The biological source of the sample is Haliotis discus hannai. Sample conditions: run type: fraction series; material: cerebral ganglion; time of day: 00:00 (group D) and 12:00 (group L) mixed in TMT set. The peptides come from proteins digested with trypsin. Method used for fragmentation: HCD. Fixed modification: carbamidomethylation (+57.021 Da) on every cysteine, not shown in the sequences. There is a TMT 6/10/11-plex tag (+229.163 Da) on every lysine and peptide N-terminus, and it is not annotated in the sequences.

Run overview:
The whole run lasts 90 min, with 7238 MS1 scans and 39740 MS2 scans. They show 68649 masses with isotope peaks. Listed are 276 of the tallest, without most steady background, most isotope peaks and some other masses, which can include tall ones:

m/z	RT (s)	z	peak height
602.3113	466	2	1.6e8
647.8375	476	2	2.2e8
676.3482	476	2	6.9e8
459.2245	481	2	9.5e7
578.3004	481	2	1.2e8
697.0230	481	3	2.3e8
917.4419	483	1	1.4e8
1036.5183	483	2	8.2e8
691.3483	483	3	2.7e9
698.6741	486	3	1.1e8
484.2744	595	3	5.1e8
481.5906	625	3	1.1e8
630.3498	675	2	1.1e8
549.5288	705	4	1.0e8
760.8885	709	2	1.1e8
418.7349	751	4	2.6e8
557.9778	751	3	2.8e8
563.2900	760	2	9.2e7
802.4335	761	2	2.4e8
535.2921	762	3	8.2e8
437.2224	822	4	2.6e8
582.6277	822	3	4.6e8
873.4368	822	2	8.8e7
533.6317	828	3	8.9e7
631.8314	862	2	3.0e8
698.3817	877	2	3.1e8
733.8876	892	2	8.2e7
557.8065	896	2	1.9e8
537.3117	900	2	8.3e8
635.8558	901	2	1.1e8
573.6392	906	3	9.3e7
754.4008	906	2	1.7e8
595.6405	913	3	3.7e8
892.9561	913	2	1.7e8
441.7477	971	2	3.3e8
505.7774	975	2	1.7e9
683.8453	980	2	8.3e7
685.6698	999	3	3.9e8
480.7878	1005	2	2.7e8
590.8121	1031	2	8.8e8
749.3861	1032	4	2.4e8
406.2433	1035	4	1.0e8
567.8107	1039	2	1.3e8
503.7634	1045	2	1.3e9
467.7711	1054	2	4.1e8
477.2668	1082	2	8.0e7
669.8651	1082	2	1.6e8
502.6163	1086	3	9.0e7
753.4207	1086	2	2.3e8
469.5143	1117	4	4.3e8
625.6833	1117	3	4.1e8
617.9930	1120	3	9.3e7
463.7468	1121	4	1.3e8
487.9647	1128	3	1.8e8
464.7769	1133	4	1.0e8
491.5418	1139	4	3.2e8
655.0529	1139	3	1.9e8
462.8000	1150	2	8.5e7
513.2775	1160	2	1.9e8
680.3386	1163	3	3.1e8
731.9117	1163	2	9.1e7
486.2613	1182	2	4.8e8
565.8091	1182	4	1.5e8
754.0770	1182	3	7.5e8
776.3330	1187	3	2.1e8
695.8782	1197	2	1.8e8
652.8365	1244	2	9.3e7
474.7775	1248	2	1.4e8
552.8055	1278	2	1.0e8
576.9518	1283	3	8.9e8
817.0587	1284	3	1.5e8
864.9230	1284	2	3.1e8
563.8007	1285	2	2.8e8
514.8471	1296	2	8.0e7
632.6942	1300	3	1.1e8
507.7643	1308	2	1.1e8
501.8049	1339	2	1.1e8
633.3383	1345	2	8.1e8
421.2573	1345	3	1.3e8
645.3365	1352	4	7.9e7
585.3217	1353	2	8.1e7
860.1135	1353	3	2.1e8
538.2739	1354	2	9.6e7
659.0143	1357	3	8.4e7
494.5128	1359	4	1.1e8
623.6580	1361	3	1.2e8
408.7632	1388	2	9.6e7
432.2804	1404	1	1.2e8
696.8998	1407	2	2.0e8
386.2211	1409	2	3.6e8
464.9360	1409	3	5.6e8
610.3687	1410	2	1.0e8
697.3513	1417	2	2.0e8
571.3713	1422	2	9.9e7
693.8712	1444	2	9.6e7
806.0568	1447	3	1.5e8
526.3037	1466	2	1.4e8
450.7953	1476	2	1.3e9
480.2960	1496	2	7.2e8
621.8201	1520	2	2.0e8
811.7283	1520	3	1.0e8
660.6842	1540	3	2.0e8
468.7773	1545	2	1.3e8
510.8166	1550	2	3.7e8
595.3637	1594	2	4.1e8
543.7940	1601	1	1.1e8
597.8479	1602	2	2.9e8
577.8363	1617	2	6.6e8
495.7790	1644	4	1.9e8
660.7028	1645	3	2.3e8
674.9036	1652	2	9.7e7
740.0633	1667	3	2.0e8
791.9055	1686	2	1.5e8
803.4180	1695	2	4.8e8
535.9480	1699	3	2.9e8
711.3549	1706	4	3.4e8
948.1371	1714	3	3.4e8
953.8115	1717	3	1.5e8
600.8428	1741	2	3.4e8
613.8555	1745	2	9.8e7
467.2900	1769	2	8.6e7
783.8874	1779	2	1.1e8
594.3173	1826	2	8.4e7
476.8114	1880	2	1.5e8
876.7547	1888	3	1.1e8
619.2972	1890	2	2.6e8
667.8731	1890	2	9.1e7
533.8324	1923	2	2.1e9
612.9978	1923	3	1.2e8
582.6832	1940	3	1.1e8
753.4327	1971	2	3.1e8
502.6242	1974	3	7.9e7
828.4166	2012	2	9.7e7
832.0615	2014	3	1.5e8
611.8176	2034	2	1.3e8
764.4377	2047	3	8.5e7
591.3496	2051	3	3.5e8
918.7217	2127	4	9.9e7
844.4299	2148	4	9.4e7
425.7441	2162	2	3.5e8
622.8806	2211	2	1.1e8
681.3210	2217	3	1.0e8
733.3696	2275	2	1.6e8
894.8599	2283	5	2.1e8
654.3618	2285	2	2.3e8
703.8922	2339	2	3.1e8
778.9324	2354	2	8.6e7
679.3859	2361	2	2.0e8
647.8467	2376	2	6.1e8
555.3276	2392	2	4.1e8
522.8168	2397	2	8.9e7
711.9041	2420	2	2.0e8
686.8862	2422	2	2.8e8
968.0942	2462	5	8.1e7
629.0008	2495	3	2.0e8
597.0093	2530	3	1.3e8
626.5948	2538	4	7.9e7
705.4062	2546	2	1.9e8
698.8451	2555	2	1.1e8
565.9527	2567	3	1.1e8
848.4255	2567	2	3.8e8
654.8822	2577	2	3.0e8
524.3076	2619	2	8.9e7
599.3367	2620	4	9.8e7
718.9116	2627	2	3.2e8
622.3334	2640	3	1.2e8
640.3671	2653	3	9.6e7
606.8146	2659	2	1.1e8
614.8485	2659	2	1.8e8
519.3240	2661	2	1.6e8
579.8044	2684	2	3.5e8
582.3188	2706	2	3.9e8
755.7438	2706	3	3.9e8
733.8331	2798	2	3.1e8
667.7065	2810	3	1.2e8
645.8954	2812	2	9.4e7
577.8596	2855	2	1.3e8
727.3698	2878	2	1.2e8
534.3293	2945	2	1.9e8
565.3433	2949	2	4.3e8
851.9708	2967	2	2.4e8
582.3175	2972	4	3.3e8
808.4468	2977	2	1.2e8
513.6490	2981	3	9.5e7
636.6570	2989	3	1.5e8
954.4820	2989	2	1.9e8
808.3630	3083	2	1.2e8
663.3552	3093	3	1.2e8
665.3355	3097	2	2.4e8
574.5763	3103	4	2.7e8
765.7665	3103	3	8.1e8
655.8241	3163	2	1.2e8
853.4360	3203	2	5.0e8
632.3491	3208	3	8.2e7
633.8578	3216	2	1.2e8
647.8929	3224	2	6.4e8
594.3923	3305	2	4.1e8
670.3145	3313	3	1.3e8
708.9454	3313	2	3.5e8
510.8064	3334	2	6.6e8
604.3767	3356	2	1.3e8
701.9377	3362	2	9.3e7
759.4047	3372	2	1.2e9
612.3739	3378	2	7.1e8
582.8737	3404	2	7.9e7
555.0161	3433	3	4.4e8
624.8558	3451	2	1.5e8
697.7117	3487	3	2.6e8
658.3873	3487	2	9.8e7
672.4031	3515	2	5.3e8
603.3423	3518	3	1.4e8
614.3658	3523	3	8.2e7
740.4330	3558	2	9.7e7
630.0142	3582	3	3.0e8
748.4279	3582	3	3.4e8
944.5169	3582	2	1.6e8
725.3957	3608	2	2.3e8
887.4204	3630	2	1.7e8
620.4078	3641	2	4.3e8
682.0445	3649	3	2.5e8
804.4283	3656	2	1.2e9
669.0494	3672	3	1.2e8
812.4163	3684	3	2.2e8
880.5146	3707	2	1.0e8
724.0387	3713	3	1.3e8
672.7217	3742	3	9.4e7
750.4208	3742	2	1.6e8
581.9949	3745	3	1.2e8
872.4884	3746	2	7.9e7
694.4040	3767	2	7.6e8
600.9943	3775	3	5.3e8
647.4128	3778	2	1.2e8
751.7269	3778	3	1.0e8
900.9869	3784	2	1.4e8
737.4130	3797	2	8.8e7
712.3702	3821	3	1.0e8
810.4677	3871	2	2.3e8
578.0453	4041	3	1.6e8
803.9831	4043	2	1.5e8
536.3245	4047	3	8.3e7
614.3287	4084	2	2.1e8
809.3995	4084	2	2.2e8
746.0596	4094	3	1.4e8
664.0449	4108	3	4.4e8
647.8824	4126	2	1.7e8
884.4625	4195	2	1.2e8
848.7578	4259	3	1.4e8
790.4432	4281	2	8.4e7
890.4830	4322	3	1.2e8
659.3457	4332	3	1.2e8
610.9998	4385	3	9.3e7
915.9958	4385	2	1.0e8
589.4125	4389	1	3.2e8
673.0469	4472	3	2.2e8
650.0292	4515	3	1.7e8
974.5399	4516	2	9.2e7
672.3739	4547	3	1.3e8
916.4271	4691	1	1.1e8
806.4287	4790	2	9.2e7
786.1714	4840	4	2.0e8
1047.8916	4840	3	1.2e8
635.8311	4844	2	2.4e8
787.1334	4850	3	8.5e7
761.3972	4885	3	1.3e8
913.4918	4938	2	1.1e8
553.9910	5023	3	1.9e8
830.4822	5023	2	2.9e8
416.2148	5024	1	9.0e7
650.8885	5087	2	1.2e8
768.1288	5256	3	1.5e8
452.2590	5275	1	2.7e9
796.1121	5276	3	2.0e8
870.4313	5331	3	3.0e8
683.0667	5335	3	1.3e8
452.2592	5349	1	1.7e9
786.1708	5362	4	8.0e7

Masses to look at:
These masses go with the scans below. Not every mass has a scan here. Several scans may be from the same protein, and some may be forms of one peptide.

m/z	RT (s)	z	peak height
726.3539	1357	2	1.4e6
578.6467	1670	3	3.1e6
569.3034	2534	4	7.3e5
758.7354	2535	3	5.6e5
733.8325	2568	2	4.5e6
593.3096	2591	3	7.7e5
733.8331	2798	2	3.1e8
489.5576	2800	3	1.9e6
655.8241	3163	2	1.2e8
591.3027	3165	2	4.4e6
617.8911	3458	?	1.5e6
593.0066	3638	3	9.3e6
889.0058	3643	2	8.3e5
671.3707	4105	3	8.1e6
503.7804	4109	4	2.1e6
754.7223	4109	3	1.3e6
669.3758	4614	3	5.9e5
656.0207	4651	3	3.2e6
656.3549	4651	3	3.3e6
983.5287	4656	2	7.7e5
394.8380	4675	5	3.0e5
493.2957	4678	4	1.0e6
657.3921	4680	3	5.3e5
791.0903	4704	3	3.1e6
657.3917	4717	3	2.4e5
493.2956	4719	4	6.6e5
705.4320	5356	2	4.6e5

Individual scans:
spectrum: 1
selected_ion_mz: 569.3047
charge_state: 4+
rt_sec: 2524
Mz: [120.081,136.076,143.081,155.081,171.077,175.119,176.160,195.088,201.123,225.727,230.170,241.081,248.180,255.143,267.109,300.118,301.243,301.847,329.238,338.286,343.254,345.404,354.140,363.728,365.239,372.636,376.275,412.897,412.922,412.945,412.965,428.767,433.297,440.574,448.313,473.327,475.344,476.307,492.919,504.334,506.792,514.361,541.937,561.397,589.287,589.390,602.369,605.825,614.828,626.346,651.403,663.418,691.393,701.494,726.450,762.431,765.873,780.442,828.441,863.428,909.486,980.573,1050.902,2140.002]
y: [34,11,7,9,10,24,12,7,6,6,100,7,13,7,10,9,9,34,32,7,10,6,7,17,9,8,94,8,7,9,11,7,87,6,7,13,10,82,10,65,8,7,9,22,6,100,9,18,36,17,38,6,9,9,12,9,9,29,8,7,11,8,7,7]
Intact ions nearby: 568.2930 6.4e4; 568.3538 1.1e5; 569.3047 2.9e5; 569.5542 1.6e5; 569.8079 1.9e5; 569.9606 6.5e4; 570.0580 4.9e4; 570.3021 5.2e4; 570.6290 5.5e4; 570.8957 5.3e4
Proposed peptide: VFIHGTGATDHEEFAGK
Confidence: high, 99%
Source protein: Hemocyanin type 1 (A0A7R6RYX0, Haliotis discus)
Interpreted peaks:
y1: 376.275
y2: 433.297
y3: 504.334
y4: 651.403
y5: 780.442
y6: 909.486
b1: 329.238
b2: 476.307
b3: 589.390
b4: 726.450
b4++: 363.728
b8++: 506.792
b10++: 614.828
b13+++: 541.937
y5-H2O: 762.431
y13-H2O++: 765.873
b10-H2O++: 605.825
a1: 301.243
a2: 448.313
a3: 561.397
HG internal: 195.088
HE internal: 267.109
TDH internal: 354.140
imm. F: 120.081
whole tag: 230.170

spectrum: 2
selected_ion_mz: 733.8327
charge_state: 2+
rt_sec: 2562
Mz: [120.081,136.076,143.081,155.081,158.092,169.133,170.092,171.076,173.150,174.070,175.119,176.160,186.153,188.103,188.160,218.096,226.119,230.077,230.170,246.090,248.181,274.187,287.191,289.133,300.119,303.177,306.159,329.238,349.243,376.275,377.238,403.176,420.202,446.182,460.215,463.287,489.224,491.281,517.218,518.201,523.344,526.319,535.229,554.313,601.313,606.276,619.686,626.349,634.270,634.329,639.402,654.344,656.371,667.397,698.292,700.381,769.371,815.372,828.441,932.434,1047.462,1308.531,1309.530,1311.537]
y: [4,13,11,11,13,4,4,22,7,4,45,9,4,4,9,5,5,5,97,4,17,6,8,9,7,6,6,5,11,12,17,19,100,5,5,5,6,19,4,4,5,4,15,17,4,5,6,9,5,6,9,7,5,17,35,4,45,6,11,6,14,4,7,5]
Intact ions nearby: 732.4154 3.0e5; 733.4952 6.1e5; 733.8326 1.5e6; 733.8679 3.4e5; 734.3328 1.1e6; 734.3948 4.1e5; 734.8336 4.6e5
Proposed peptide: FNYDYDNMR
Confidence: high, 99%
Source protein: Hemocyanin type 1 (A0A7R6RYX0, Haliotis discus)
Interpreted peaks:
y1: 175.119
y2: 306.159
y3: 420.202
y4: 535.229
y5: 698.292
b1: 377.238
b2: 491.281
b3: 654.344
b4: 769.371
b5: 932.434
b6: 1047.462
y1-NH3: 158.092
y2-NH3: 289.133
y3-NH3: 403.176
y4-H2O: 517.218
y4-NH3: 518.201
a1: 349.243
a2: 463.287
a3: 626.349
NM-CO internal: 218.096
DN internal: 230.077
NM internal: 246.090
imm. F: 120.081
imm. Y: 136.076
whole tag: 230.170

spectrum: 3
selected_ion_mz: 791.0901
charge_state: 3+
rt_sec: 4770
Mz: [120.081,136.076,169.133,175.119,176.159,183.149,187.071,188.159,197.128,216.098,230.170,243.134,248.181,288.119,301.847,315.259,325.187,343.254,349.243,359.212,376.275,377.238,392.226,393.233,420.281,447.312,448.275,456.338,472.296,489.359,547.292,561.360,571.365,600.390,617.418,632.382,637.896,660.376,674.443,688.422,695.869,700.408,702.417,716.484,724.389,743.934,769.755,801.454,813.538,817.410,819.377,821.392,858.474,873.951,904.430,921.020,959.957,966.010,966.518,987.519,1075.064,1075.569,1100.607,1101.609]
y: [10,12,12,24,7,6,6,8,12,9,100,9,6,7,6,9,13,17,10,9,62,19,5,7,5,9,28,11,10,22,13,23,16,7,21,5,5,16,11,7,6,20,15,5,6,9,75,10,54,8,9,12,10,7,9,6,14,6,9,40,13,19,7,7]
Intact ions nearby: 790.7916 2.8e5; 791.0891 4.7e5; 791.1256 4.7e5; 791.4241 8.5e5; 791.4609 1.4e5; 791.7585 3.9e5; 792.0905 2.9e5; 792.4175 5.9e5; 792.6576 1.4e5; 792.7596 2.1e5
Proposed peptide: FAILGGEKEM[Oxidation]PWAYER
Confidence: high, 99%
Source protein: Hemocyanin type 1 (A0A7R6RYX0, Haliotis discus)
Interpreted peaks:
y1: 175.119
y6: 821.392
b1: 377.238
b2: 448.275
b3: 561.360
b4: 674.443
b8++: 637.896
b9++: 702.417
y7-CH4SO: 904.430
a1: 349.243
a2: 420.281
parent-CH4SO+++: 769.755
imm. F: 120.081
imm. Y: 136.076
whole tag: 230.170

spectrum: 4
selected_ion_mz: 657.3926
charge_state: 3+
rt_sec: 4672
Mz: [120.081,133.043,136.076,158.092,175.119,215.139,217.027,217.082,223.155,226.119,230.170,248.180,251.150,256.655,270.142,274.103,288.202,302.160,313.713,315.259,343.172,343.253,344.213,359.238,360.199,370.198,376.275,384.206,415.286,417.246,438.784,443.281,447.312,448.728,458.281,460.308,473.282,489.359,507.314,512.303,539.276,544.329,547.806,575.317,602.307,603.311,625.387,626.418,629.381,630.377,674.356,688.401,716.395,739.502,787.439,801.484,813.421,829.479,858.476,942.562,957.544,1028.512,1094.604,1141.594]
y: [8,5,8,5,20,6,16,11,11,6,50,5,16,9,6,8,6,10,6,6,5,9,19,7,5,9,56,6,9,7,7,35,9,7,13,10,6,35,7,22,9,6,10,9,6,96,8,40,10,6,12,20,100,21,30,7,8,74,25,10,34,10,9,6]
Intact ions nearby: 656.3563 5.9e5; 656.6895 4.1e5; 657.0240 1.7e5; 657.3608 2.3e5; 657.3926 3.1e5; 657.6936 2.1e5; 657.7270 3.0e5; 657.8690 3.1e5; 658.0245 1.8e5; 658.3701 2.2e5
Proposed peptide: LDITDAVHHLHLK
Confidence: high, 99%
Source protein: Hemocyanin type 1 (A0A7R6RYX0, Haliotis discus)
Interpreted peaks:
y1: 376.275
y2: 489.359
y3: 626.418
y3++: 313.713
y4: 739.502
y5++: 438.784
y6++: 507.314
b1: 343.253
b2: 458.281
b5: 787.439
b6: 858.476
b7: 957.544
b8: 1094.604
b8++: 547.806
a1: 315.259
whole tag: 230.170

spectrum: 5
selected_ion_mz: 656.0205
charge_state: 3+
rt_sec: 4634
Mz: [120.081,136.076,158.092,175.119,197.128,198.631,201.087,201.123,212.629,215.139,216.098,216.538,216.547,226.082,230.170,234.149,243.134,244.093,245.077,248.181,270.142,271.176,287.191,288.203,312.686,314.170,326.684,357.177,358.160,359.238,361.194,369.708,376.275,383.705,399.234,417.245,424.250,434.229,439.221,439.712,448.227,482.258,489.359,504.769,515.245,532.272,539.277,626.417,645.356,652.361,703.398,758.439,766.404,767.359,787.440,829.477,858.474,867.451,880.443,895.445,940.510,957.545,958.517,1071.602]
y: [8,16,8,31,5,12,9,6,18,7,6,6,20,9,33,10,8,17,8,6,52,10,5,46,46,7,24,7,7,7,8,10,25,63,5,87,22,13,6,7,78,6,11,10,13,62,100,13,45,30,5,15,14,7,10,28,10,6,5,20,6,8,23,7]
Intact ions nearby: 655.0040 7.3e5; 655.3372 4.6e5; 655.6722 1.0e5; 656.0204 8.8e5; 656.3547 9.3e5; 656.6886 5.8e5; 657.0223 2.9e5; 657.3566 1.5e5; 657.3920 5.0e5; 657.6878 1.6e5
Proposed peptide: GHDINELEAIIN[Deamidated]ELR
Confidence: high, 99%
Source protein: Hemocyanin type 1 (A0A7R6RYX0, Haliotis discus)
Interpreted peaks:
y1: 175.119
y2: 288.203
y3: 417.245
y4: 532.272
y5: 645.356
y6: 758.439
y7: 829.477
y8: 958.517
y9: 1071.602
b1: 287.191
b2: 424.250
b2++: 212.629
b3: 539.277
b3++: 270.142
b4: 652.361
b4++: 326.684
b5: 766.404
b5++: 383.705
b6: 895.445
b6++: 448.227
b7++: 504.769
y1-NH3: 158.092
y2-NH3: 271.176
y3-H2O: 399.234
y4-NH3: 515.245
y8-H2O: 940.510
b6-H2O++: 439.221
b6-NH3++: 439.712
a6: 867.451
EA internal: 201.087
EL-CO internal: 215.139
NE-CO internal: 216.098
NE-H2O internal: 226.082
EL internal: 243.134
NE internal: 244.093
N[Deamidated]E internal: 245.077
LEA internal: 314.170
INE internal: 357.177
IN[Deamidated]E internal: 358.160
whole tag: 230.170

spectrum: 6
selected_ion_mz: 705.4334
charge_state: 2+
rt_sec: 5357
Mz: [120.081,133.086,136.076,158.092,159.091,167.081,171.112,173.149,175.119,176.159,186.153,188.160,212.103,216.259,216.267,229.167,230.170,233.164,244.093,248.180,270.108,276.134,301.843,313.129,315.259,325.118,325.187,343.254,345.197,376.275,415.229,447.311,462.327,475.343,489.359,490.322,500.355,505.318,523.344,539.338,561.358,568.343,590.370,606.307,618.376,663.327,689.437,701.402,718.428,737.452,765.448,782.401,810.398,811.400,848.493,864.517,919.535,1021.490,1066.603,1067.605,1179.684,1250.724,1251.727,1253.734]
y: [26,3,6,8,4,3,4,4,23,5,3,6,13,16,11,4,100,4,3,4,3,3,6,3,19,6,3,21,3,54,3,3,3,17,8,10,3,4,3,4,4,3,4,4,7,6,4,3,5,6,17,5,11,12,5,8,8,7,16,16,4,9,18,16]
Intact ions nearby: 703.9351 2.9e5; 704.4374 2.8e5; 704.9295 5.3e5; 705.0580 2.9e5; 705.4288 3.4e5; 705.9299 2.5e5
Proposed peptide: IFAGFVLSGIR with an M+1 precursor
Confidence: high, 99%
Source protein: Hemocyanin type 1 (A0A7R6RYX0, Haliotis discus)
Interpreted peaks:
y1: 175.119
y8: 848.493
y9: 919.535
y10: 1066.603
b1: 343.254
b2: 490.322
b3: 561.358
b4: 618.376
b5: 765.448
b6: 864.517
y1-NH3: 158.092
y4-NH3: 415.229
a1: 315.259
a2: 462.327
a5: 737.452
FAG internal: 276.134
imm. F: 120.081
whole tag: 230.170
y10 13C: 1067.605

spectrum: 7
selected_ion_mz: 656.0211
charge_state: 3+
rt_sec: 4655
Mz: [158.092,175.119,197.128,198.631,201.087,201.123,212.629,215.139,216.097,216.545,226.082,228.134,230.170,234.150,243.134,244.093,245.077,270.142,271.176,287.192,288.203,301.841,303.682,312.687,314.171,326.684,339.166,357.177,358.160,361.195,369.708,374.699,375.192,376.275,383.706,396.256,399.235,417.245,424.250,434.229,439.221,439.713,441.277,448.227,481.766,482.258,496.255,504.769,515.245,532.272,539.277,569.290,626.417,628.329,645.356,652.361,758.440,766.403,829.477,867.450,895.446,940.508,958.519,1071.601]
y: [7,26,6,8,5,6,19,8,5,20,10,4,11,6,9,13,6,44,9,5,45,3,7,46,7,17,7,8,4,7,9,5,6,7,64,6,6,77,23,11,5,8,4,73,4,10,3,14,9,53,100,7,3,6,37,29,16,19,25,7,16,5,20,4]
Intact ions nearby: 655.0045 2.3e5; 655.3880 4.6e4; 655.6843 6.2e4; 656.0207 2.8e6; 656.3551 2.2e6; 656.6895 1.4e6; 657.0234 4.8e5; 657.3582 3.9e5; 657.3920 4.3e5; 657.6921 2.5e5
Same precursor as scan 5 and at about the same time. Shared peaks include scan 5's y2, y3, y4, y5, y6, y7, y8 and y9.
Proposed peptide: GHDINELEAIIN[Deamidated]ELR
Confidence: high, 99%
Source protein: Hemocyanin type 1 (A0A7R6RYX0, Haliotis discus)
Interpreted peaks:
y1: 175.119
y2: 288.203
y3: 417.245
y4: 532.272
y5: 645.356
y6: 758.440
y7: 829.477
y8: 958.519
y9: 1071.601
b1: 287.192
b2: 424.250
b2++: 212.629
b3: 539.277
b3++: 270.142
b4: 652.361
b4++: 326.684
b5: 766.403
b5++: 383.706
b6: 895.446
b6++: 448.227
b7++: 504.769
b8++: 569.290
y1-NH3: 158.092
y2-NH3: 271.176
y3-H2O: 399.235
y4-NH3: 515.245
y5-NH3: 628.329
y8-H2O: 940.508
b5-H2O++: 374.699
b5-NH3++: 375.192
b6-H2O++: 439.221
b6-NH3++: 439.713
b7-NH3++: 496.255
a2: 396.256
a6: 867.450
EA internal: 201.087
EL-CO internal: 215.139
NE-CO internal: 216.097
NE-H2O internal: 226.082
IN internal: 228.134
EL internal: 243.134
NE internal: 244.093
N[Deamidated]E internal: 245.077
LEA internal: 314.171
INE-H2O internal: 339.166
INE internal: 357.177
IN[Deamidated]E internal: 358.160
whole tag: 230.170

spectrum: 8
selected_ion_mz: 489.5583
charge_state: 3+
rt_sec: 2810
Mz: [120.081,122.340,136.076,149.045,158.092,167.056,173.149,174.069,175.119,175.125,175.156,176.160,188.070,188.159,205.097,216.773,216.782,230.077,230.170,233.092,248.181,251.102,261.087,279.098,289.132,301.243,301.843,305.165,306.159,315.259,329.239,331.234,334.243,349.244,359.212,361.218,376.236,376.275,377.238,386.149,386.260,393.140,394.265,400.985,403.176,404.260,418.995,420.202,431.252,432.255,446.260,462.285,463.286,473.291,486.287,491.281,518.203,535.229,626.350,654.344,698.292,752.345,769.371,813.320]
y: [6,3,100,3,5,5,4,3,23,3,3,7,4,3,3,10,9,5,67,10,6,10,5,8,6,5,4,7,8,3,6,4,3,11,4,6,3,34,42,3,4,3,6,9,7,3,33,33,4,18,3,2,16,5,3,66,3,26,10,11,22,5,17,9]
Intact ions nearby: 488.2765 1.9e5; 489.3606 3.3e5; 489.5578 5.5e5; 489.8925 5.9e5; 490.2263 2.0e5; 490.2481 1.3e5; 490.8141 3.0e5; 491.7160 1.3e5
The same neutral mass as scan 2, at another charge, but 4 min later. The peaks in common include that scan's b2, b3, b4, y1, y2, y3, y4 and y5.
Proposed peptide: FNYDYDNMR
Confidence: high, 99%
Source protein: Hemocyanin type 1 (A0A7R6RYX0, Haliotis discus)
Interpreted peaks:
y1: 175.119
y2: 306.159
y3: 420.202
y4: 535.229
y5: 698.292
y6: 813.320
b1: 377.238
b2: 491.281
b3: 654.344
b4: 769.371
y1-NH3: 158.092
y2-NH3: 289.132
y3-NH3: 403.176
y4-NH3: 518.203
b4-NH3: 752.345
a1: 349.244
a2: 463.286
a3: 626.350
DN internal: 230.077
YD-CO internal: 251.102
YD internal: 279.098
NYD internal: 393.140
imm. F: 120.081
imm. Y: 136.076
whole tag: 230.170

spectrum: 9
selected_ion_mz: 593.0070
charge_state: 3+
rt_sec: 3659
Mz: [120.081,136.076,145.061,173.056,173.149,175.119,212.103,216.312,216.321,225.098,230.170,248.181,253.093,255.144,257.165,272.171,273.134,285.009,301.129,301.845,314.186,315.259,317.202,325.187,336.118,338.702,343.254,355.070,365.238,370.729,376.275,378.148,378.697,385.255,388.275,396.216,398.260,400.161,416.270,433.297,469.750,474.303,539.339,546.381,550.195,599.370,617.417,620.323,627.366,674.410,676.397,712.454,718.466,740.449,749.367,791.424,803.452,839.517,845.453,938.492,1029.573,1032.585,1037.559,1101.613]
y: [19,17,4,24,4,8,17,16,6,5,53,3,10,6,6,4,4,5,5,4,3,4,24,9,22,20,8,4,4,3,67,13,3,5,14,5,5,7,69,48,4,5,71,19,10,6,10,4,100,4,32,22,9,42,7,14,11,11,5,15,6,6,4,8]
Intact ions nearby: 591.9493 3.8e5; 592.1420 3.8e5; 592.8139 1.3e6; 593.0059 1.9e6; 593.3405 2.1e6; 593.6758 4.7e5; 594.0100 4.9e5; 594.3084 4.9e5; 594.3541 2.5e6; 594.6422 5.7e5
Proposed peptide: SVPNIVFDHYK
Confidence: high, 99%
Source protein: Hemocyanin type 1 (A0A7R6RYX0, Haliotis discus)
Interpreted peaks:
y1: 376.275
y2: 539.339
y3: 676.397
y3++: 338.702
y4: 791.424
y4++: 396.216
y5: 938.492
y5++: 469.750
y6: 1037.559
b1: 317.202
b2: 416.270
b4: 627.366
b5: 740.449
b6: 839.517
b8: 1101.613
b2-H2O: 398.260
a2: 388.275
a4: 599.370
a5: 712.454
PN internal: 212.103
DH-CO internal: 225.098
DH internal: 253.093
HY-CO internal: 273.134
HY internal: 301.129
PNI internal: 325.187
FDH internal: 400.161
imm. F: 120.081
imm. Y: 136.076
whole tag: 230.170

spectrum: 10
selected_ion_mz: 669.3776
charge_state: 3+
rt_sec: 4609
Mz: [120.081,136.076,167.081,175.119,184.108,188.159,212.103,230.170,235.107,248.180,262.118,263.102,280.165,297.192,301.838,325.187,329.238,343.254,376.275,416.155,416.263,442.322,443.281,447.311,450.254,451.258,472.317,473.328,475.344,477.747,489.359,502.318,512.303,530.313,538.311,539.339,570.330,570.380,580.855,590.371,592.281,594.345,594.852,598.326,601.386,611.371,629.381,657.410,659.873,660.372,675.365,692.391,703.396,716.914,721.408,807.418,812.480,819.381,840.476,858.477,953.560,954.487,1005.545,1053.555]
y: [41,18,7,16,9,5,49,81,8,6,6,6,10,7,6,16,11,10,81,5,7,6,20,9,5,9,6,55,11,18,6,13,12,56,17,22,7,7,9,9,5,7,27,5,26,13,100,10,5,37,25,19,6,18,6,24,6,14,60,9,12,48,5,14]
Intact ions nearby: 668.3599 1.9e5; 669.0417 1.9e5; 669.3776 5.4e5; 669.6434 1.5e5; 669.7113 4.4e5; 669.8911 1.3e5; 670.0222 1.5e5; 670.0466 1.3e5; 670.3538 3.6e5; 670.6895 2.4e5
Proposed peptide: VNSVPNIVFDH[Oxidation]YK
Confidence: fairly high, 90%
Source protein: Hemocyanin type 1 (A0A7R6RYX0, Haliotis discus)
Interpreted peaks:
y1: 376.275
y2: 539.339
y3: 692.391
y4: 807.418
y5: 954.487
y5++: 477.747
y6: 1053.555
b1: 329.238
b2: 443.281
b3: 530.313
b4: 629.381
b6: 840.476
b7: 953.560
y3-NH3: 675.365
b3-H2O: 512.303
b4-H2O: 611.371
a3: 502.318
a4: 601.386
a6: 812.480
PN-CO internal: 184.108
PN internal: 212.103
FD-CO internal: 235.107
FD internal: 263.102
PNI internal: 325.187
FDH[Oxidation] internal: 416.155
imm. F: 120.081
imm. Y: 136.076
whole tag: 230.170

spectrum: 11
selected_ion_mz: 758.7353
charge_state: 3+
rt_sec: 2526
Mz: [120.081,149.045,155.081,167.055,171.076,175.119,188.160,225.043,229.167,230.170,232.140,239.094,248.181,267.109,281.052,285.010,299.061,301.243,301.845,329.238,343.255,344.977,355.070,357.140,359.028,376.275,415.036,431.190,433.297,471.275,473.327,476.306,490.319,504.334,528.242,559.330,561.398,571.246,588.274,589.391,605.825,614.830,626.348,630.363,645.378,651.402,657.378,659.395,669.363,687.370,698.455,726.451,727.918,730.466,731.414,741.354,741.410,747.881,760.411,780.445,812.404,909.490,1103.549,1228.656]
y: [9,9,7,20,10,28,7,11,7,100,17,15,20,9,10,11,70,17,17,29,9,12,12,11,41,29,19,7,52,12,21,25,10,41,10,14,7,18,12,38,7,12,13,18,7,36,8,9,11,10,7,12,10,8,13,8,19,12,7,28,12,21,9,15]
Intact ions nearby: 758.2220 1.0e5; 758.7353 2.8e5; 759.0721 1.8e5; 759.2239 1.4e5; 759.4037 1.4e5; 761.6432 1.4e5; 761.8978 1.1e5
The same neutral mass as scan 1, at another charge and at about the same time. Shared peaks include that scan's b4, b10++, y1, y2, y3, y4, y5 and y6.
Proposed peptide: VFIHGTGATDHEEFAGK
Confidence: high, 99%
Source protein: Hemocyanin type 1 (A0A7R6RYX0, Haliotis discus)
Interpreted peaks:
y1: 376.275
y2: 433.297
y3: 504.334
y4: 651.402
y5: 780.445
y6: 909.490
b1: 329.238
b2: 476.306
b3: 589.391
b4: 726.451
b7++: 471.275
b10: 1228.656
b10++: 614.830
b12++: 747.881
b13++: 812.404
b10-H2O++: 605.825
a1: 301.243
a3: 561.398
a4: 698.455
imm. F: 120.081
whole tag: 230.170

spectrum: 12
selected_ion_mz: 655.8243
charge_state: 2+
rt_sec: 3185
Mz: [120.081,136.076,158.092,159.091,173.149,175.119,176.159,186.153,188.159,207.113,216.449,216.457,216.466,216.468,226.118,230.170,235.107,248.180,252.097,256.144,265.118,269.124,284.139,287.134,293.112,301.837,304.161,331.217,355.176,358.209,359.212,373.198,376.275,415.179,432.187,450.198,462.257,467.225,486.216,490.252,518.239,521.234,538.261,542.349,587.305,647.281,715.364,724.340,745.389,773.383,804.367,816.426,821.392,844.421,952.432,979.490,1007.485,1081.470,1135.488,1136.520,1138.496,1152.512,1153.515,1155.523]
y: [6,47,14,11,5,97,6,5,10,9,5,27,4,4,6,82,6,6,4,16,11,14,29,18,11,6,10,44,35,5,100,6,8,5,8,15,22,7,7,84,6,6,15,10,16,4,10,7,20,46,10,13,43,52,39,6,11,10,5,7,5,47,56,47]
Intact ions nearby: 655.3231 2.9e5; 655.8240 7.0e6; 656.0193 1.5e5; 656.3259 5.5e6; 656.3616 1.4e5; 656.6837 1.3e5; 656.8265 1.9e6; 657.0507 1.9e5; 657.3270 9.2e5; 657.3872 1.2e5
Proposed peptide: EMPWAYER
Confidence: high, 99%
Source protein: Hemocyanin type 1 (A0A7R6RYX0, Haliotis discus)
Interpreted peaks:
y1: 175.119
y2: 304.161
y3: 467.225
y4: 538.261
y5: 724.340
y6: 821.392
y7: 952.432
b1: 359.212
b2: 490.252
b3: 587.305
b4: 773.383
b5: 844.421
b6: 1007.485
b7: 1136.520
y1-NH3: 158.092
y2-NH3: 287.134
y3-NH3: 450.198
y4-NH3: 521.234
y6-NH3: 804.367
a1: 331.217
a2: 462.257
a4: 745.389
a5: 816.426
a6: 979.490
AY-CO internal: 207.113
AY internal: 235.107
PW-CO internal: 256.144
YE-CO internal: 265.118
PW internal: 284.139
YE internal: 293.112
PWA internal: 355.176
MPW internal: 415.179
MPWA internal: 486.216
PWAY internal: 518.239
PWAYE internal: 647.281
imm. Y: 136.076
imm. W: 159.091
whole tag: 230.170

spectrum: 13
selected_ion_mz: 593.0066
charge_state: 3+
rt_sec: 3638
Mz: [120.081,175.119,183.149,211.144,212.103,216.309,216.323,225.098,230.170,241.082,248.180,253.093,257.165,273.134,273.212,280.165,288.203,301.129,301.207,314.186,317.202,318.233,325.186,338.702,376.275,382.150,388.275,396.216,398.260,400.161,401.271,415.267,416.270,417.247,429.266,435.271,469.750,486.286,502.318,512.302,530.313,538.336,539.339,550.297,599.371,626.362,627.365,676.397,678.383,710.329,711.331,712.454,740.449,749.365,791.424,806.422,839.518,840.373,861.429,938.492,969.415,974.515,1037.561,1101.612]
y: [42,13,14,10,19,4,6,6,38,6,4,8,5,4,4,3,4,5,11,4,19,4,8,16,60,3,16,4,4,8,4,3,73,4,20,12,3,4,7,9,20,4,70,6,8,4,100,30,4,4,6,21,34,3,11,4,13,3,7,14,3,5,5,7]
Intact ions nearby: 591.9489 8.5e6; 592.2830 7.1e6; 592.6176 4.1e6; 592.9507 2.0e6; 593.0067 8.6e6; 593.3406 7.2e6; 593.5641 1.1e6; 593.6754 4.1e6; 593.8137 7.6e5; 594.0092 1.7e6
Same precursor as scan 9 and at about the same time. The peaks in common include that scan's y2, y3, y3++, y4, y4++, y5, y5++ and y6.
Proposed peptide: SVPNIVFDHYK
Confidence: high, 99%
Source protein: Hemocyanin type 1 (A0A7R6RYX0, Haliotis discus)
Interpreted peaks:
y1: 376.275
y2: 539.339
y3: 676.397
y3++: 338.702
y4: 791.424
y4++: 396.216
y5: 938.492
y5++: 469.750
y6: 1037.561
b1: 317.202
b2: 416.270
b4: 627.365
b5: 740.449
b6: 839.518
b8: 1101.612
b2-H2O: 398.260
a2: 388.275
a4: 599.371
a5: 712.454
PN internal: 212.103
DH-CO internal: 225.098
DH internal: 253.093
HY-CO internal: 273.134
HY internal: 301.129
PNI internal: 325.186
FDH internal: 400.161
imm. F: 120.081
whole tag: 230.170

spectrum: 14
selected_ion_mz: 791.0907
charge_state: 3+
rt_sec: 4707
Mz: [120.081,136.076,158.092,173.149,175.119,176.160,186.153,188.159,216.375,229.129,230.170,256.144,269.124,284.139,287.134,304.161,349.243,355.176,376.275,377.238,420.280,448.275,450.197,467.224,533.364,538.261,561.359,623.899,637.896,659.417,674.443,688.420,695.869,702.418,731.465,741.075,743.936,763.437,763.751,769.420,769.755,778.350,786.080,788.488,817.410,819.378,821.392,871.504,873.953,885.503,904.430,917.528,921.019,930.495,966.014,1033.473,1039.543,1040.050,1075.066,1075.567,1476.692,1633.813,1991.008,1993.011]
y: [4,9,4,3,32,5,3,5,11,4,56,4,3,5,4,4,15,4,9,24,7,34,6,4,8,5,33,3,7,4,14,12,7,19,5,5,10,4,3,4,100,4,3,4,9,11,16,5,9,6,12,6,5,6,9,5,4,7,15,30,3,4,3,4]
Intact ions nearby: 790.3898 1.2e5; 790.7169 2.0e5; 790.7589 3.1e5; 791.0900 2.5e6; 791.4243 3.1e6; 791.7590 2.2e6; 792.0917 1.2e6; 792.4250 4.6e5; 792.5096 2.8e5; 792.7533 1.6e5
The same precursor as scan 3. Recurring here: scan 3's b1, b2, b3, b4, b8++, b9++, y1 and y6.
Proposed peptide: FAILGGEKEM[Oxidation]PWAYER
Confidence: high, 99%
Source protein: Hemocyanin type 1 (A0A7R6RYX0, Haliotis discus)
Interpreted peaks:
y1: 175.119
y2: 304.161
y3: 467.224
y4: 538.261
y6: 821.392
b1: 377.238
b2: 448.275
b3: 561.359
b4: 674.443
b5: 731.465
b6: 788.488
b7: 917.528
b8++: 637.896
b9++: 702.418
y1-NH3: 158.092
y2-NH3: 287.134
y3-NH3: 450.197
y7-CH4SO: 904.430
y8-CH4SO: 1033.473
y12-CH4SO: 1633.813
a1: 349.243
a2: 420.280
a3: 533.364
parent-CH4SO+++: 769.755
PWA internal: 355.176
imm. F: 120.081
imm. Y: 136.076
whole tag: 230.170

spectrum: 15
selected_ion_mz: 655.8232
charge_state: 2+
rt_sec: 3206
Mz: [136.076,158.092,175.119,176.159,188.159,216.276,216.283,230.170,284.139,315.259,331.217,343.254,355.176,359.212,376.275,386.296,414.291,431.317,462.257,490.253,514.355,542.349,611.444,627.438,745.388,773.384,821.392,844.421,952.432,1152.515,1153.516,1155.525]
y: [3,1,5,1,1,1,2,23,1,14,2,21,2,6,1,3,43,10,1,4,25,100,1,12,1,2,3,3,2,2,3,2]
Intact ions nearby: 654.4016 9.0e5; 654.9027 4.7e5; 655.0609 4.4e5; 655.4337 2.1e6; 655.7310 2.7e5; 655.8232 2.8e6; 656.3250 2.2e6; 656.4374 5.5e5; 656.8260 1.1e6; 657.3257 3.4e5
Same precursor as scan 12 and at about the same time. Recurring here: that scan's b1, b2, b4, b5, y1, y6 and y7.
Proposed peptide: EMPWAYER
Confidence: fairly high, 90%
Source protein: Hemocyanin type 1 (A0A7R6RYX0, Haliotis discus)
Interpreted peaks:
y1: 175.119
y6: 821.392
y7: 952.432
b1: 359.212
b2: 490.253
b4: 773.384
b5: 844.421
y1-NH3: 158.092
a1: 331.217
a2: 462.257
a4: 745.388
imm. Y: 136.076
whole tag: 230.170

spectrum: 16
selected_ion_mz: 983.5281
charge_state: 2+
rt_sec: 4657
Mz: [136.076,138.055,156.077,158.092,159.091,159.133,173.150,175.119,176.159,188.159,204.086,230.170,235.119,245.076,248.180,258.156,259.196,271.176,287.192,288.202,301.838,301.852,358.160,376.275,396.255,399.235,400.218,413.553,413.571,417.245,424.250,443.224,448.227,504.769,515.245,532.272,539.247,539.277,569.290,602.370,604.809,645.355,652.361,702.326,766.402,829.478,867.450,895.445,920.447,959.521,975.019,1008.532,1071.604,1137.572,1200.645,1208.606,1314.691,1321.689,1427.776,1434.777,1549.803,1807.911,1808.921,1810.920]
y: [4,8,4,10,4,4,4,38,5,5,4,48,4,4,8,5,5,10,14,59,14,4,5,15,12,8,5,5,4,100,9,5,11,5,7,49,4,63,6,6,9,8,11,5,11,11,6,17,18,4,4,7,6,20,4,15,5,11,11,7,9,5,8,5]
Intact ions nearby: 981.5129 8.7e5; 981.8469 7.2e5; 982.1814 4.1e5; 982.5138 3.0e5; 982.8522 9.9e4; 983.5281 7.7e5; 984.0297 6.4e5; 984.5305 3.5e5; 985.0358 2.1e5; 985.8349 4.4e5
The same neutral mass as scan 7, in a different charge state and at about the same time. Shared peaks include that scan's b8++, y1, y2, y3, y4, y5, y7 and y9.
Proposed peptide: GHDINELEAIIN[Deamidated]ELR
Confidence: high, 99%
Source protein: Hemocyanin type 1 (A0A7R6RYX0, Haliotis discus)
Interpreted peaks:
y1: 175.119
y2: 288.202
y3: 417.245
y4: 532.272
y5: 645.355
y7: 829.478
y9: 1071.604
y10: 1200.645
y11: 1314.691
y12: 1427.776
b1: 287.192
b2: 424.250
b3: 539.277
b4: 652.361
b5: 766.402
b6: 895.445
b7: 1008.532
b7++: 504.769
b8: 1137.572
b8++: 569.290
b9: 1208.606
b9++: 604.809
b10: 1321.689
b11: 1434.777
b12: 1549.803
y1-NH3: 158.092
y2-NH3: 271.176
y3-H2O: 399.235
y3-NH3: 400.218
y4-NH3: 515.245
a1: 259.196
a2: 396.255
a6: 867.450
parent-NH3++: 975.019
N[Deamidated]E internal: 245.076
IN[Deamidated]E internal: 358.160
whole tag: 230.170

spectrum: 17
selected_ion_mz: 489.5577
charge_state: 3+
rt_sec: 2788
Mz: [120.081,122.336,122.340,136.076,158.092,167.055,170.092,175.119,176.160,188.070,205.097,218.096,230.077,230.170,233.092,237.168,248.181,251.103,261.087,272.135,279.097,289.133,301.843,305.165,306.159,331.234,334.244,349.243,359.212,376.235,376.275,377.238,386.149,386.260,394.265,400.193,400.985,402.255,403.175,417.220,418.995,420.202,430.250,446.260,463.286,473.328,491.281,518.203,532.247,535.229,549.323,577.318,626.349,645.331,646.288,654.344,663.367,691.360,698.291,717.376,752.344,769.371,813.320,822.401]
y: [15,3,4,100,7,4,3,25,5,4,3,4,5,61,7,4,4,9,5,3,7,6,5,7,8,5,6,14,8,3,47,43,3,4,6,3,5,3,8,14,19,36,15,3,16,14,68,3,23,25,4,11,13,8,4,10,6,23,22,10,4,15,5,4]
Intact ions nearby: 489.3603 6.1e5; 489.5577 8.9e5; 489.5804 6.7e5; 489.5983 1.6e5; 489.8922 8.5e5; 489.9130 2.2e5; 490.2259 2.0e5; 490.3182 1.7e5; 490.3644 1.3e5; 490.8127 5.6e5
Same neutral mass as scan 2, in a different charge state, but 4 min later. The peaks in common include that scan's b2, b3, b4, y1, y2, y3, y4 and y5.
Proposed peptide: FNYDYDNMR
Confidence: high, 99%
Source protein: Hemocyanin type 1 (A0A7R6RYX0, Haliotis discus)
Interpreted peaks:
y1: 175.119
y2: 306.159
y3: 420.202
y4: 535.229
y5: 698.291
y6: 813.320
b1: 377.238
b2: 491.281
b3: 654.344
b4: 769.371
y1-NH3: 158.092
y2-NH3: 289.133
y3-NH3: 403.175
y4-NH3: 518.203
b4-NH3: 752.344
a1: 349.243
a2: 463.286
a3: 626.349
DN internal: 230.077
YD-CO internal: 251.103
YD internal: 279.097
imm. F: 120.081
imm. Y: 136.076
whole tag: 230.170

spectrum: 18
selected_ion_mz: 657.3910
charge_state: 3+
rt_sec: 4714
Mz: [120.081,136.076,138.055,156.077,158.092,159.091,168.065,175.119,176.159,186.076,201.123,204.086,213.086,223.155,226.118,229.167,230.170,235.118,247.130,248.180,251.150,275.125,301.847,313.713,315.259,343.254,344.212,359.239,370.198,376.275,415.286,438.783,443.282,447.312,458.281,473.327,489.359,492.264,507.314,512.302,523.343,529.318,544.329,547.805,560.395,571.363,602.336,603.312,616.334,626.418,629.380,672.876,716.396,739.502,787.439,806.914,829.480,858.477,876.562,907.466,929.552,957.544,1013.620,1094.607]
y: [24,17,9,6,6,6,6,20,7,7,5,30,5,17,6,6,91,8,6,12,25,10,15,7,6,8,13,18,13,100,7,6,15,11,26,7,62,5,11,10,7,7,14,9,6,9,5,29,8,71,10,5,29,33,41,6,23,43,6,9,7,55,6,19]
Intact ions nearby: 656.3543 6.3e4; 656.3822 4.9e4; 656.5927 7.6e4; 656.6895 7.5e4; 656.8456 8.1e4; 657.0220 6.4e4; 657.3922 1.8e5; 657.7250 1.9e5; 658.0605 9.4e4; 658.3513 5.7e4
Same precursor as scan 4. Shared peaks include that scan's b8++, y1, y2, y3, y3++, y4, y5++ and y6++.
Proposed peptide: LDITDAVHHLHLK
Confidence: high, 99%
Source protein: Hemocyanin type 1 (A0A7R6RYX0, Haliotis discus)
Interpreted peaks:
y1: 376.275
y2: 489.359
y3: 626.418
y3++: 313.713
y4: 739.502
y5: 876.562
y5++: 438.783
y6: 1013.620
y6++: 507.314
b1: 343.254
b2: 458.281
b3: 571.363
b5: 787.439
b6: 858.477
b7: 957.544
b8: 1094.607
b8++: 547.805
b9++: 616.334
b10++: 672.876
a1: 315.259
a7: 929.552
HL-CO internal: 223.155
HH-CO internal: 247.130
HL internal: 251.150
HH internal: 275.125
whole tag: 230.170

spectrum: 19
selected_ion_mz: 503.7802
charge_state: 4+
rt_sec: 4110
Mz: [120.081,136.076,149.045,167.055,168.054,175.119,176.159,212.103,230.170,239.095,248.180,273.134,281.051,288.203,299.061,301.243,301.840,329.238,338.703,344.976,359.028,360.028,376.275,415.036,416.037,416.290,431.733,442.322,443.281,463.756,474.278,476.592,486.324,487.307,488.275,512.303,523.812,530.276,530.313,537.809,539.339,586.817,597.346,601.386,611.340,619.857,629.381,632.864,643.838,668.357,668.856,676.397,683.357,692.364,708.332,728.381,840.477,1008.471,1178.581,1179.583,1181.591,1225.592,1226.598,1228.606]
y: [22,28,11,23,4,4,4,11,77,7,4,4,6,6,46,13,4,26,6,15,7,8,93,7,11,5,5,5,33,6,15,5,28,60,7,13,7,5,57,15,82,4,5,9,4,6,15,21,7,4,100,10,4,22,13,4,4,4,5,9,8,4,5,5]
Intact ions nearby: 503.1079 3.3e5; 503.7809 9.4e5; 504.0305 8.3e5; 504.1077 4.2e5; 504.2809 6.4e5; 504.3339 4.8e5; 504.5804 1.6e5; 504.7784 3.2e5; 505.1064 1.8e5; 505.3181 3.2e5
Against scan 10, this peptide measures about 5.98 Da heavier. Shared peaks include that scan's b1, b2, b3, b4, b6, y1 and y2.
Proposed peptide: VNSVPNIVFDHYK + a sodium ion in place of a proton (+21.982 Da) (site open)
Confidence: fairly high, 90%
Source protein: Hemocyanin type 1 (A0A7R6RYX0, Haliotis discus)
Interpreted peaks:
y1: 376.275
y2: 539.339
y3: 676.397
y3++: 338.703
y6++: 530.276
y7++: 586.817
y8++: 643.838
y9++: 692.364
b1: 329.238
b2: 443.281
b3: 530.313
b4: 629.381
b6: 840.477
y9-H2O++: 683.357
b3-H2O: 512.303
b11-H2O++: 728.381
a1: 301.243
a4: 601.386
PN internal: 212.103
PNIVFD[Cation:Na] internal: 708.332
imm. F: 120.081
imm. Y: 136.076
whole tag: 230.170

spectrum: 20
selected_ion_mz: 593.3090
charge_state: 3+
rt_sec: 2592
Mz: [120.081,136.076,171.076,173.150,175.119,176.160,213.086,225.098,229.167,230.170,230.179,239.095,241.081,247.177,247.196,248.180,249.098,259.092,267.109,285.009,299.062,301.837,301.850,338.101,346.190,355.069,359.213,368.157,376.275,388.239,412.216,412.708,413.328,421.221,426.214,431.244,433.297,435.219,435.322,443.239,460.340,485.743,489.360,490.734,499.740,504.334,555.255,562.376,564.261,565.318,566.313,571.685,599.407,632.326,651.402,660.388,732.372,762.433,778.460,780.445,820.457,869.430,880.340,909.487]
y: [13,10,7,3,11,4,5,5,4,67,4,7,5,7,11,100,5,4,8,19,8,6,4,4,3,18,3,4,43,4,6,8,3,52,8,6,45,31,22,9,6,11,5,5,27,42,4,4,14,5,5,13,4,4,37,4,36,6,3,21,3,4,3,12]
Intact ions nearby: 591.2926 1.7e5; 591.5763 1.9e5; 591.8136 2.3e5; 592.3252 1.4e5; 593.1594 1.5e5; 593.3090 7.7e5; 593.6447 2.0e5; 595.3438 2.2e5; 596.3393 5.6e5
Relative to scan 11, the neutral mass is about 496.28 Da lighter. Recurring here: scan 11's y1, y2, y3, y4, y5 and y6. Moved by the same mass, divided by the ion's charge: that scan's b10 to 732.372 (b6 here), b12++ to 499.740 (b8++ here), b13++ to 564.261 (b9++ here).
Proposed peptide: GTGATDHEEFAGK
Confidence: high, 99%
Source protein: Hemocyanin type 1 (A0A7R6RYX0, Haliotis discus)
Interpreted peaks:
y1: 376.275
y2: 433.297
y3: 504.334
y4: 651.402
y5: 780.445
y6: 909.487
b2: 388.239
b6: 732.372
b7: 869.430
b7++: 435.219
b8++: 499.740
b9++: 564.261
y5-H2O: 762.433
b7-H2O++: 426.214
b8-H2O++: 490.734
b9-H2O++: 555.255
EE-H2O internal: 241.081
HE-H2O internal: 249.098
EE internal: 259.092
HE internal: 267.109
imm. F: 120.081
whole tag: 230.170

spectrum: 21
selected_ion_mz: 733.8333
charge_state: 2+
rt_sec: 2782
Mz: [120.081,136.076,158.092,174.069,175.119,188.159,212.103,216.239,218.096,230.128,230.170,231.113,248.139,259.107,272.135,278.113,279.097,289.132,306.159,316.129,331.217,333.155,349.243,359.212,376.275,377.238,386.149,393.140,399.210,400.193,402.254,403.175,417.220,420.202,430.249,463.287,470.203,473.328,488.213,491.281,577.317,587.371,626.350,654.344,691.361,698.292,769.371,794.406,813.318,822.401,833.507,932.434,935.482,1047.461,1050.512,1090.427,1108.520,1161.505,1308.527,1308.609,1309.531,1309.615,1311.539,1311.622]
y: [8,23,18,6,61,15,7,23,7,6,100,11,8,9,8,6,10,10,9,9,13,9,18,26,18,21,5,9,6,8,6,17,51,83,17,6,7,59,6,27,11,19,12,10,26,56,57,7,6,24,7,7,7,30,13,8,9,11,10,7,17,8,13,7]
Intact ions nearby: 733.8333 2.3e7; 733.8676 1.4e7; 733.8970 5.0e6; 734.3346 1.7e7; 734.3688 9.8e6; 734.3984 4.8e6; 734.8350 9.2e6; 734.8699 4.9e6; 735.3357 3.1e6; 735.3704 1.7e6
The same neutral mass as scan 17, at another charge and at about the same time. Recurring here: that scan's b2, b3, b4, y1, y2, y3, y5 and y6.
Proposed peptide: FNYDYDNMR
Confidence: high, 99%
Source protein: Hemocyanin type 1 (A0A7R6RYX0, Haliotis discus)
Interpreted peaks:
y1: 175.119
y2: 306.159
y3: 420.202
y5: 698.292
y6: 813.318
y8: 1090.427
b1: 377.238
b2: 491.281
b3: 654.344
b4: 769.371
b5: 932.434
b6: 1047.461
b7: 1161.505
y1-NH3: 158.092
y2-NH3: 289.132
y3-NH3: 403.175
a1: 349.243
a2: 463.287
a3: 626.350
NY internal: 278.113
YD internal: 279.097
NYD internal: 393.140
imm. F: 120.081
imm. Y: 136.076
whole tag: 230.170

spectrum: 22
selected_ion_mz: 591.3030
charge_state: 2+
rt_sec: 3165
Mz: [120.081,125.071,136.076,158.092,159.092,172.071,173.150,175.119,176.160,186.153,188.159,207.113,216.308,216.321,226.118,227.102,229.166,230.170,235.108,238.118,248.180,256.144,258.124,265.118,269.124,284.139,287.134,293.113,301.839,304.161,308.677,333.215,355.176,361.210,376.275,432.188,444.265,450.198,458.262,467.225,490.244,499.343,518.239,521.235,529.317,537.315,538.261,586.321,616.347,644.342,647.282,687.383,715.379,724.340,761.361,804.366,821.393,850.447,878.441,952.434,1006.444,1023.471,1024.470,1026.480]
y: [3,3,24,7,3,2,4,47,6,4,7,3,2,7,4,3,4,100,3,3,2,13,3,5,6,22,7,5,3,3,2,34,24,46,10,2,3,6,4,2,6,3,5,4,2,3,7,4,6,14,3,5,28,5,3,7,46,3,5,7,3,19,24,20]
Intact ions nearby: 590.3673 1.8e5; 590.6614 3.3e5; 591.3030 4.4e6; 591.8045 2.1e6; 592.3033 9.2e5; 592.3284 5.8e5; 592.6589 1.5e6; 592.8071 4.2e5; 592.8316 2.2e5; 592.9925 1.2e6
Compared with scan 15, the neutral mass is about 129.04 Da lighter. The peaks in common include scan 15's y1 and y6. Shifted by that mass: that scan's b2 to 361.210 (b1 here), b4 to 644.342 (b3 here), b5 to 715.379 (b4 here).
Proposed peptide: MPWAYER
Confidence: high, 99%
Source protein: Hemocyanin type 1 (A0A7R6RYX0, Haliotis discus)
Interpreted peaks:
y1: 175.119
y2: 304.161
y3: 467.225
y4: 538.261
y5: 724.340
y6: 821.393
b1: 361.210
b2: 458.262
b3: 644.342
b4: 715.379
b5: 878.441
y1-NH3: 158.092
y2-NH3: 287.134
y3-NH3: 450.198
y4-NH3: 521.235
y6-NH3: 804.366
a1: 333.215
a3: 616.347
a4: 687.383
a5: 850.447
AY-CO internal: 207.113
AY internal: 235.108
PW-CO internal: 256.144
WA internal: 258.124
YE-CO internal: 265.118
PW internal: 284.139
YE internal: 293.113
PWA internal: 355.176
PWAY internal: 518.239
PWAYE internal: 647.282
imm. Y: 136.076
imm. W: 159.092
whole tag: 230.170

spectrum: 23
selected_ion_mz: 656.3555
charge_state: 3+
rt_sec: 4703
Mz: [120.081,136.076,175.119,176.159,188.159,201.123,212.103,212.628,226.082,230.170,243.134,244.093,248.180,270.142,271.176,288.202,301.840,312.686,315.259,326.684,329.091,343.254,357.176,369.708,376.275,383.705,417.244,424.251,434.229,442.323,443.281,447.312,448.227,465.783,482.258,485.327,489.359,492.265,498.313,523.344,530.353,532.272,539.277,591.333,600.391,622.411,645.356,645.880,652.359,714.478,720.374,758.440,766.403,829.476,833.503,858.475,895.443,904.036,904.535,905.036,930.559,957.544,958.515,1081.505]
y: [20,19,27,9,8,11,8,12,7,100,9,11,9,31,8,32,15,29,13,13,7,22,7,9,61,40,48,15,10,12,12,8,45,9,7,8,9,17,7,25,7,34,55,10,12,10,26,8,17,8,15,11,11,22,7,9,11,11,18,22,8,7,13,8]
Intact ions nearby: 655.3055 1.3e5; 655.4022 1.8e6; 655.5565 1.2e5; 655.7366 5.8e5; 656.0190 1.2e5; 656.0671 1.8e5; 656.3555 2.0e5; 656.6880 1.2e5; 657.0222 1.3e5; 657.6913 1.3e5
Proposed peptide: GHDINELEAIIN[Deamidated]ELR with an M+1 precursor
Confidence: fairly high, 90%
Source protein: Hemocyanin type 1 (A0A7R6RYX0, Haliotis discus)
Interpreted peaks:
y1: 175.119
y2: 288.202
y3: 417.244
y4: 532.272
y5: 645.356
y6: 758.440
y7: 829.476
y8: 958.515
b2: 424.251
b2++: 212.628
b3: 539.277
b3++: 270.142
b4: 652.359
b4++: 326.684
b5: 766.403
b5++: 383.705
b6: 895.443
b6++: 448.227
y2-NH3: 271.176
NE-H2O internal: 226.082
EL internal: 243.134
NE internal: 244.093
INE internal: 357.176
whole tag: 230.170

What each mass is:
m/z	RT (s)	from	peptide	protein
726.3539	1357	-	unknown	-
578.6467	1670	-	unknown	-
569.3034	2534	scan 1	VFIHGTGATDHEEFAGK	Hemocyanin type 1 (A0A7R6RYX0)
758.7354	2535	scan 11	VFIHGTGATDHEEFAGK	Hemocyanin type 1 (A0A7R6RYX0)
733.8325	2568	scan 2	FNYDYDNMR	Hemocyanin type 1 (A0A7R6RYX0)
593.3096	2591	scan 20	GTGATDHEEFAGK	Hemocyanin type 1 (A0A7R6RYX0)
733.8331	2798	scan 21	FNYDYDNMR	Hemocyanin type 1 (A0A7R6RYX0)
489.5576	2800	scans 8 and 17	FNYDYDNMR	Hemocyanin type 1 (A0A7R6RYX0)
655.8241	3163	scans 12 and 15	EMPWAYER	Hemocyanin type 1 (A0A7R6RYX0)
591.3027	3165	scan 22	MPWAYER	Hemocyanin type 1 (A0A7R6RYX0)
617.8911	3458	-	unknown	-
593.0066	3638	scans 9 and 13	SVPNIVFDHYK	Hemocyanin type 1 (A0A7R6RYX0)
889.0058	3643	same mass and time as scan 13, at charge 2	SVPNIVFDHYK	Hemocyanin type 1 (A0A7R6RYX0)
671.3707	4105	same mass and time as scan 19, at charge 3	VNSVPNIVFDHYK with a sodium ion in place of a proton (+21.982 Da) (unlocalised)	Hemocyanin type 1 (A0A7R6RYX0)
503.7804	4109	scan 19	VNSVPNIVFDHYK with a sodium ion in place of a proton (+21.982 Da); the site is not settled	Hemocyanin type 1 (A0A7R6RYX0)
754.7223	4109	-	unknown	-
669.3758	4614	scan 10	VNSVPNIVFDH[Oxidation]YK	Hemocyanin type 1 (A0A7R6RYX0)
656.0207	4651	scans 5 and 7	GHDINELEAIIN[Deamidated]ELR	Hemocyanin type 1 (A0A7R6RYX0)
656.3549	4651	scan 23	GHDINELEAIIN[Deamidated]ELR with an M+1 precursor	Hemocyanin type 1 (A0A7R6RYX0)
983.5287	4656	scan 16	GHDINELEAIIN[Deamidated]ELR	Hemocyanin type 1 (A0A7R6RYX0)
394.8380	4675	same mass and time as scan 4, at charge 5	LDITDAVHHLHLK	Hemocyanin type 1 (A0A7R6RYX0)
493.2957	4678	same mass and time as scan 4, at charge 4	LDITDAVHHLHLK	Hemocyanin type 1 (A0A7R6RYX0)
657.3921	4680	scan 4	LDITDAVHHLHLK	Hemocyanin type 1 (A0A7R6RYX0)
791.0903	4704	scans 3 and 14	FAILGGEKEM[Oxidation]PWAYER	Hemocyanin type 1 (A0A7R6RYX0)
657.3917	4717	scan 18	LDITDAVHHLHLK	Hemocyanin type 1 (A0A7R6RYX0)
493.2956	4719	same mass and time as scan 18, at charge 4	LDITDAVHHLHLK	Hemocyanin type 1 (A0A7R6RYX0)
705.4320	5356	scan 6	IFAGFVLSGIR with an M+1 precursor	Hemocyanin type 1 (A0A7R6RYX0)

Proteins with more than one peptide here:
- Scans 1, 2, 3, 4, 5, 6, 7, 8, 9, 10, 11, 12, 13, 14, 15, 16, 17, 18, 19, 20, 21, 22 and 23: 11 peptides of Hemocyanin type 1 (A0A7R6RYX0, Haliotis discus). These scans cover residues 3180-3201, 3204-3218, 3223-3233, 3240-3272 and 3276-3288 of its 3420 residues.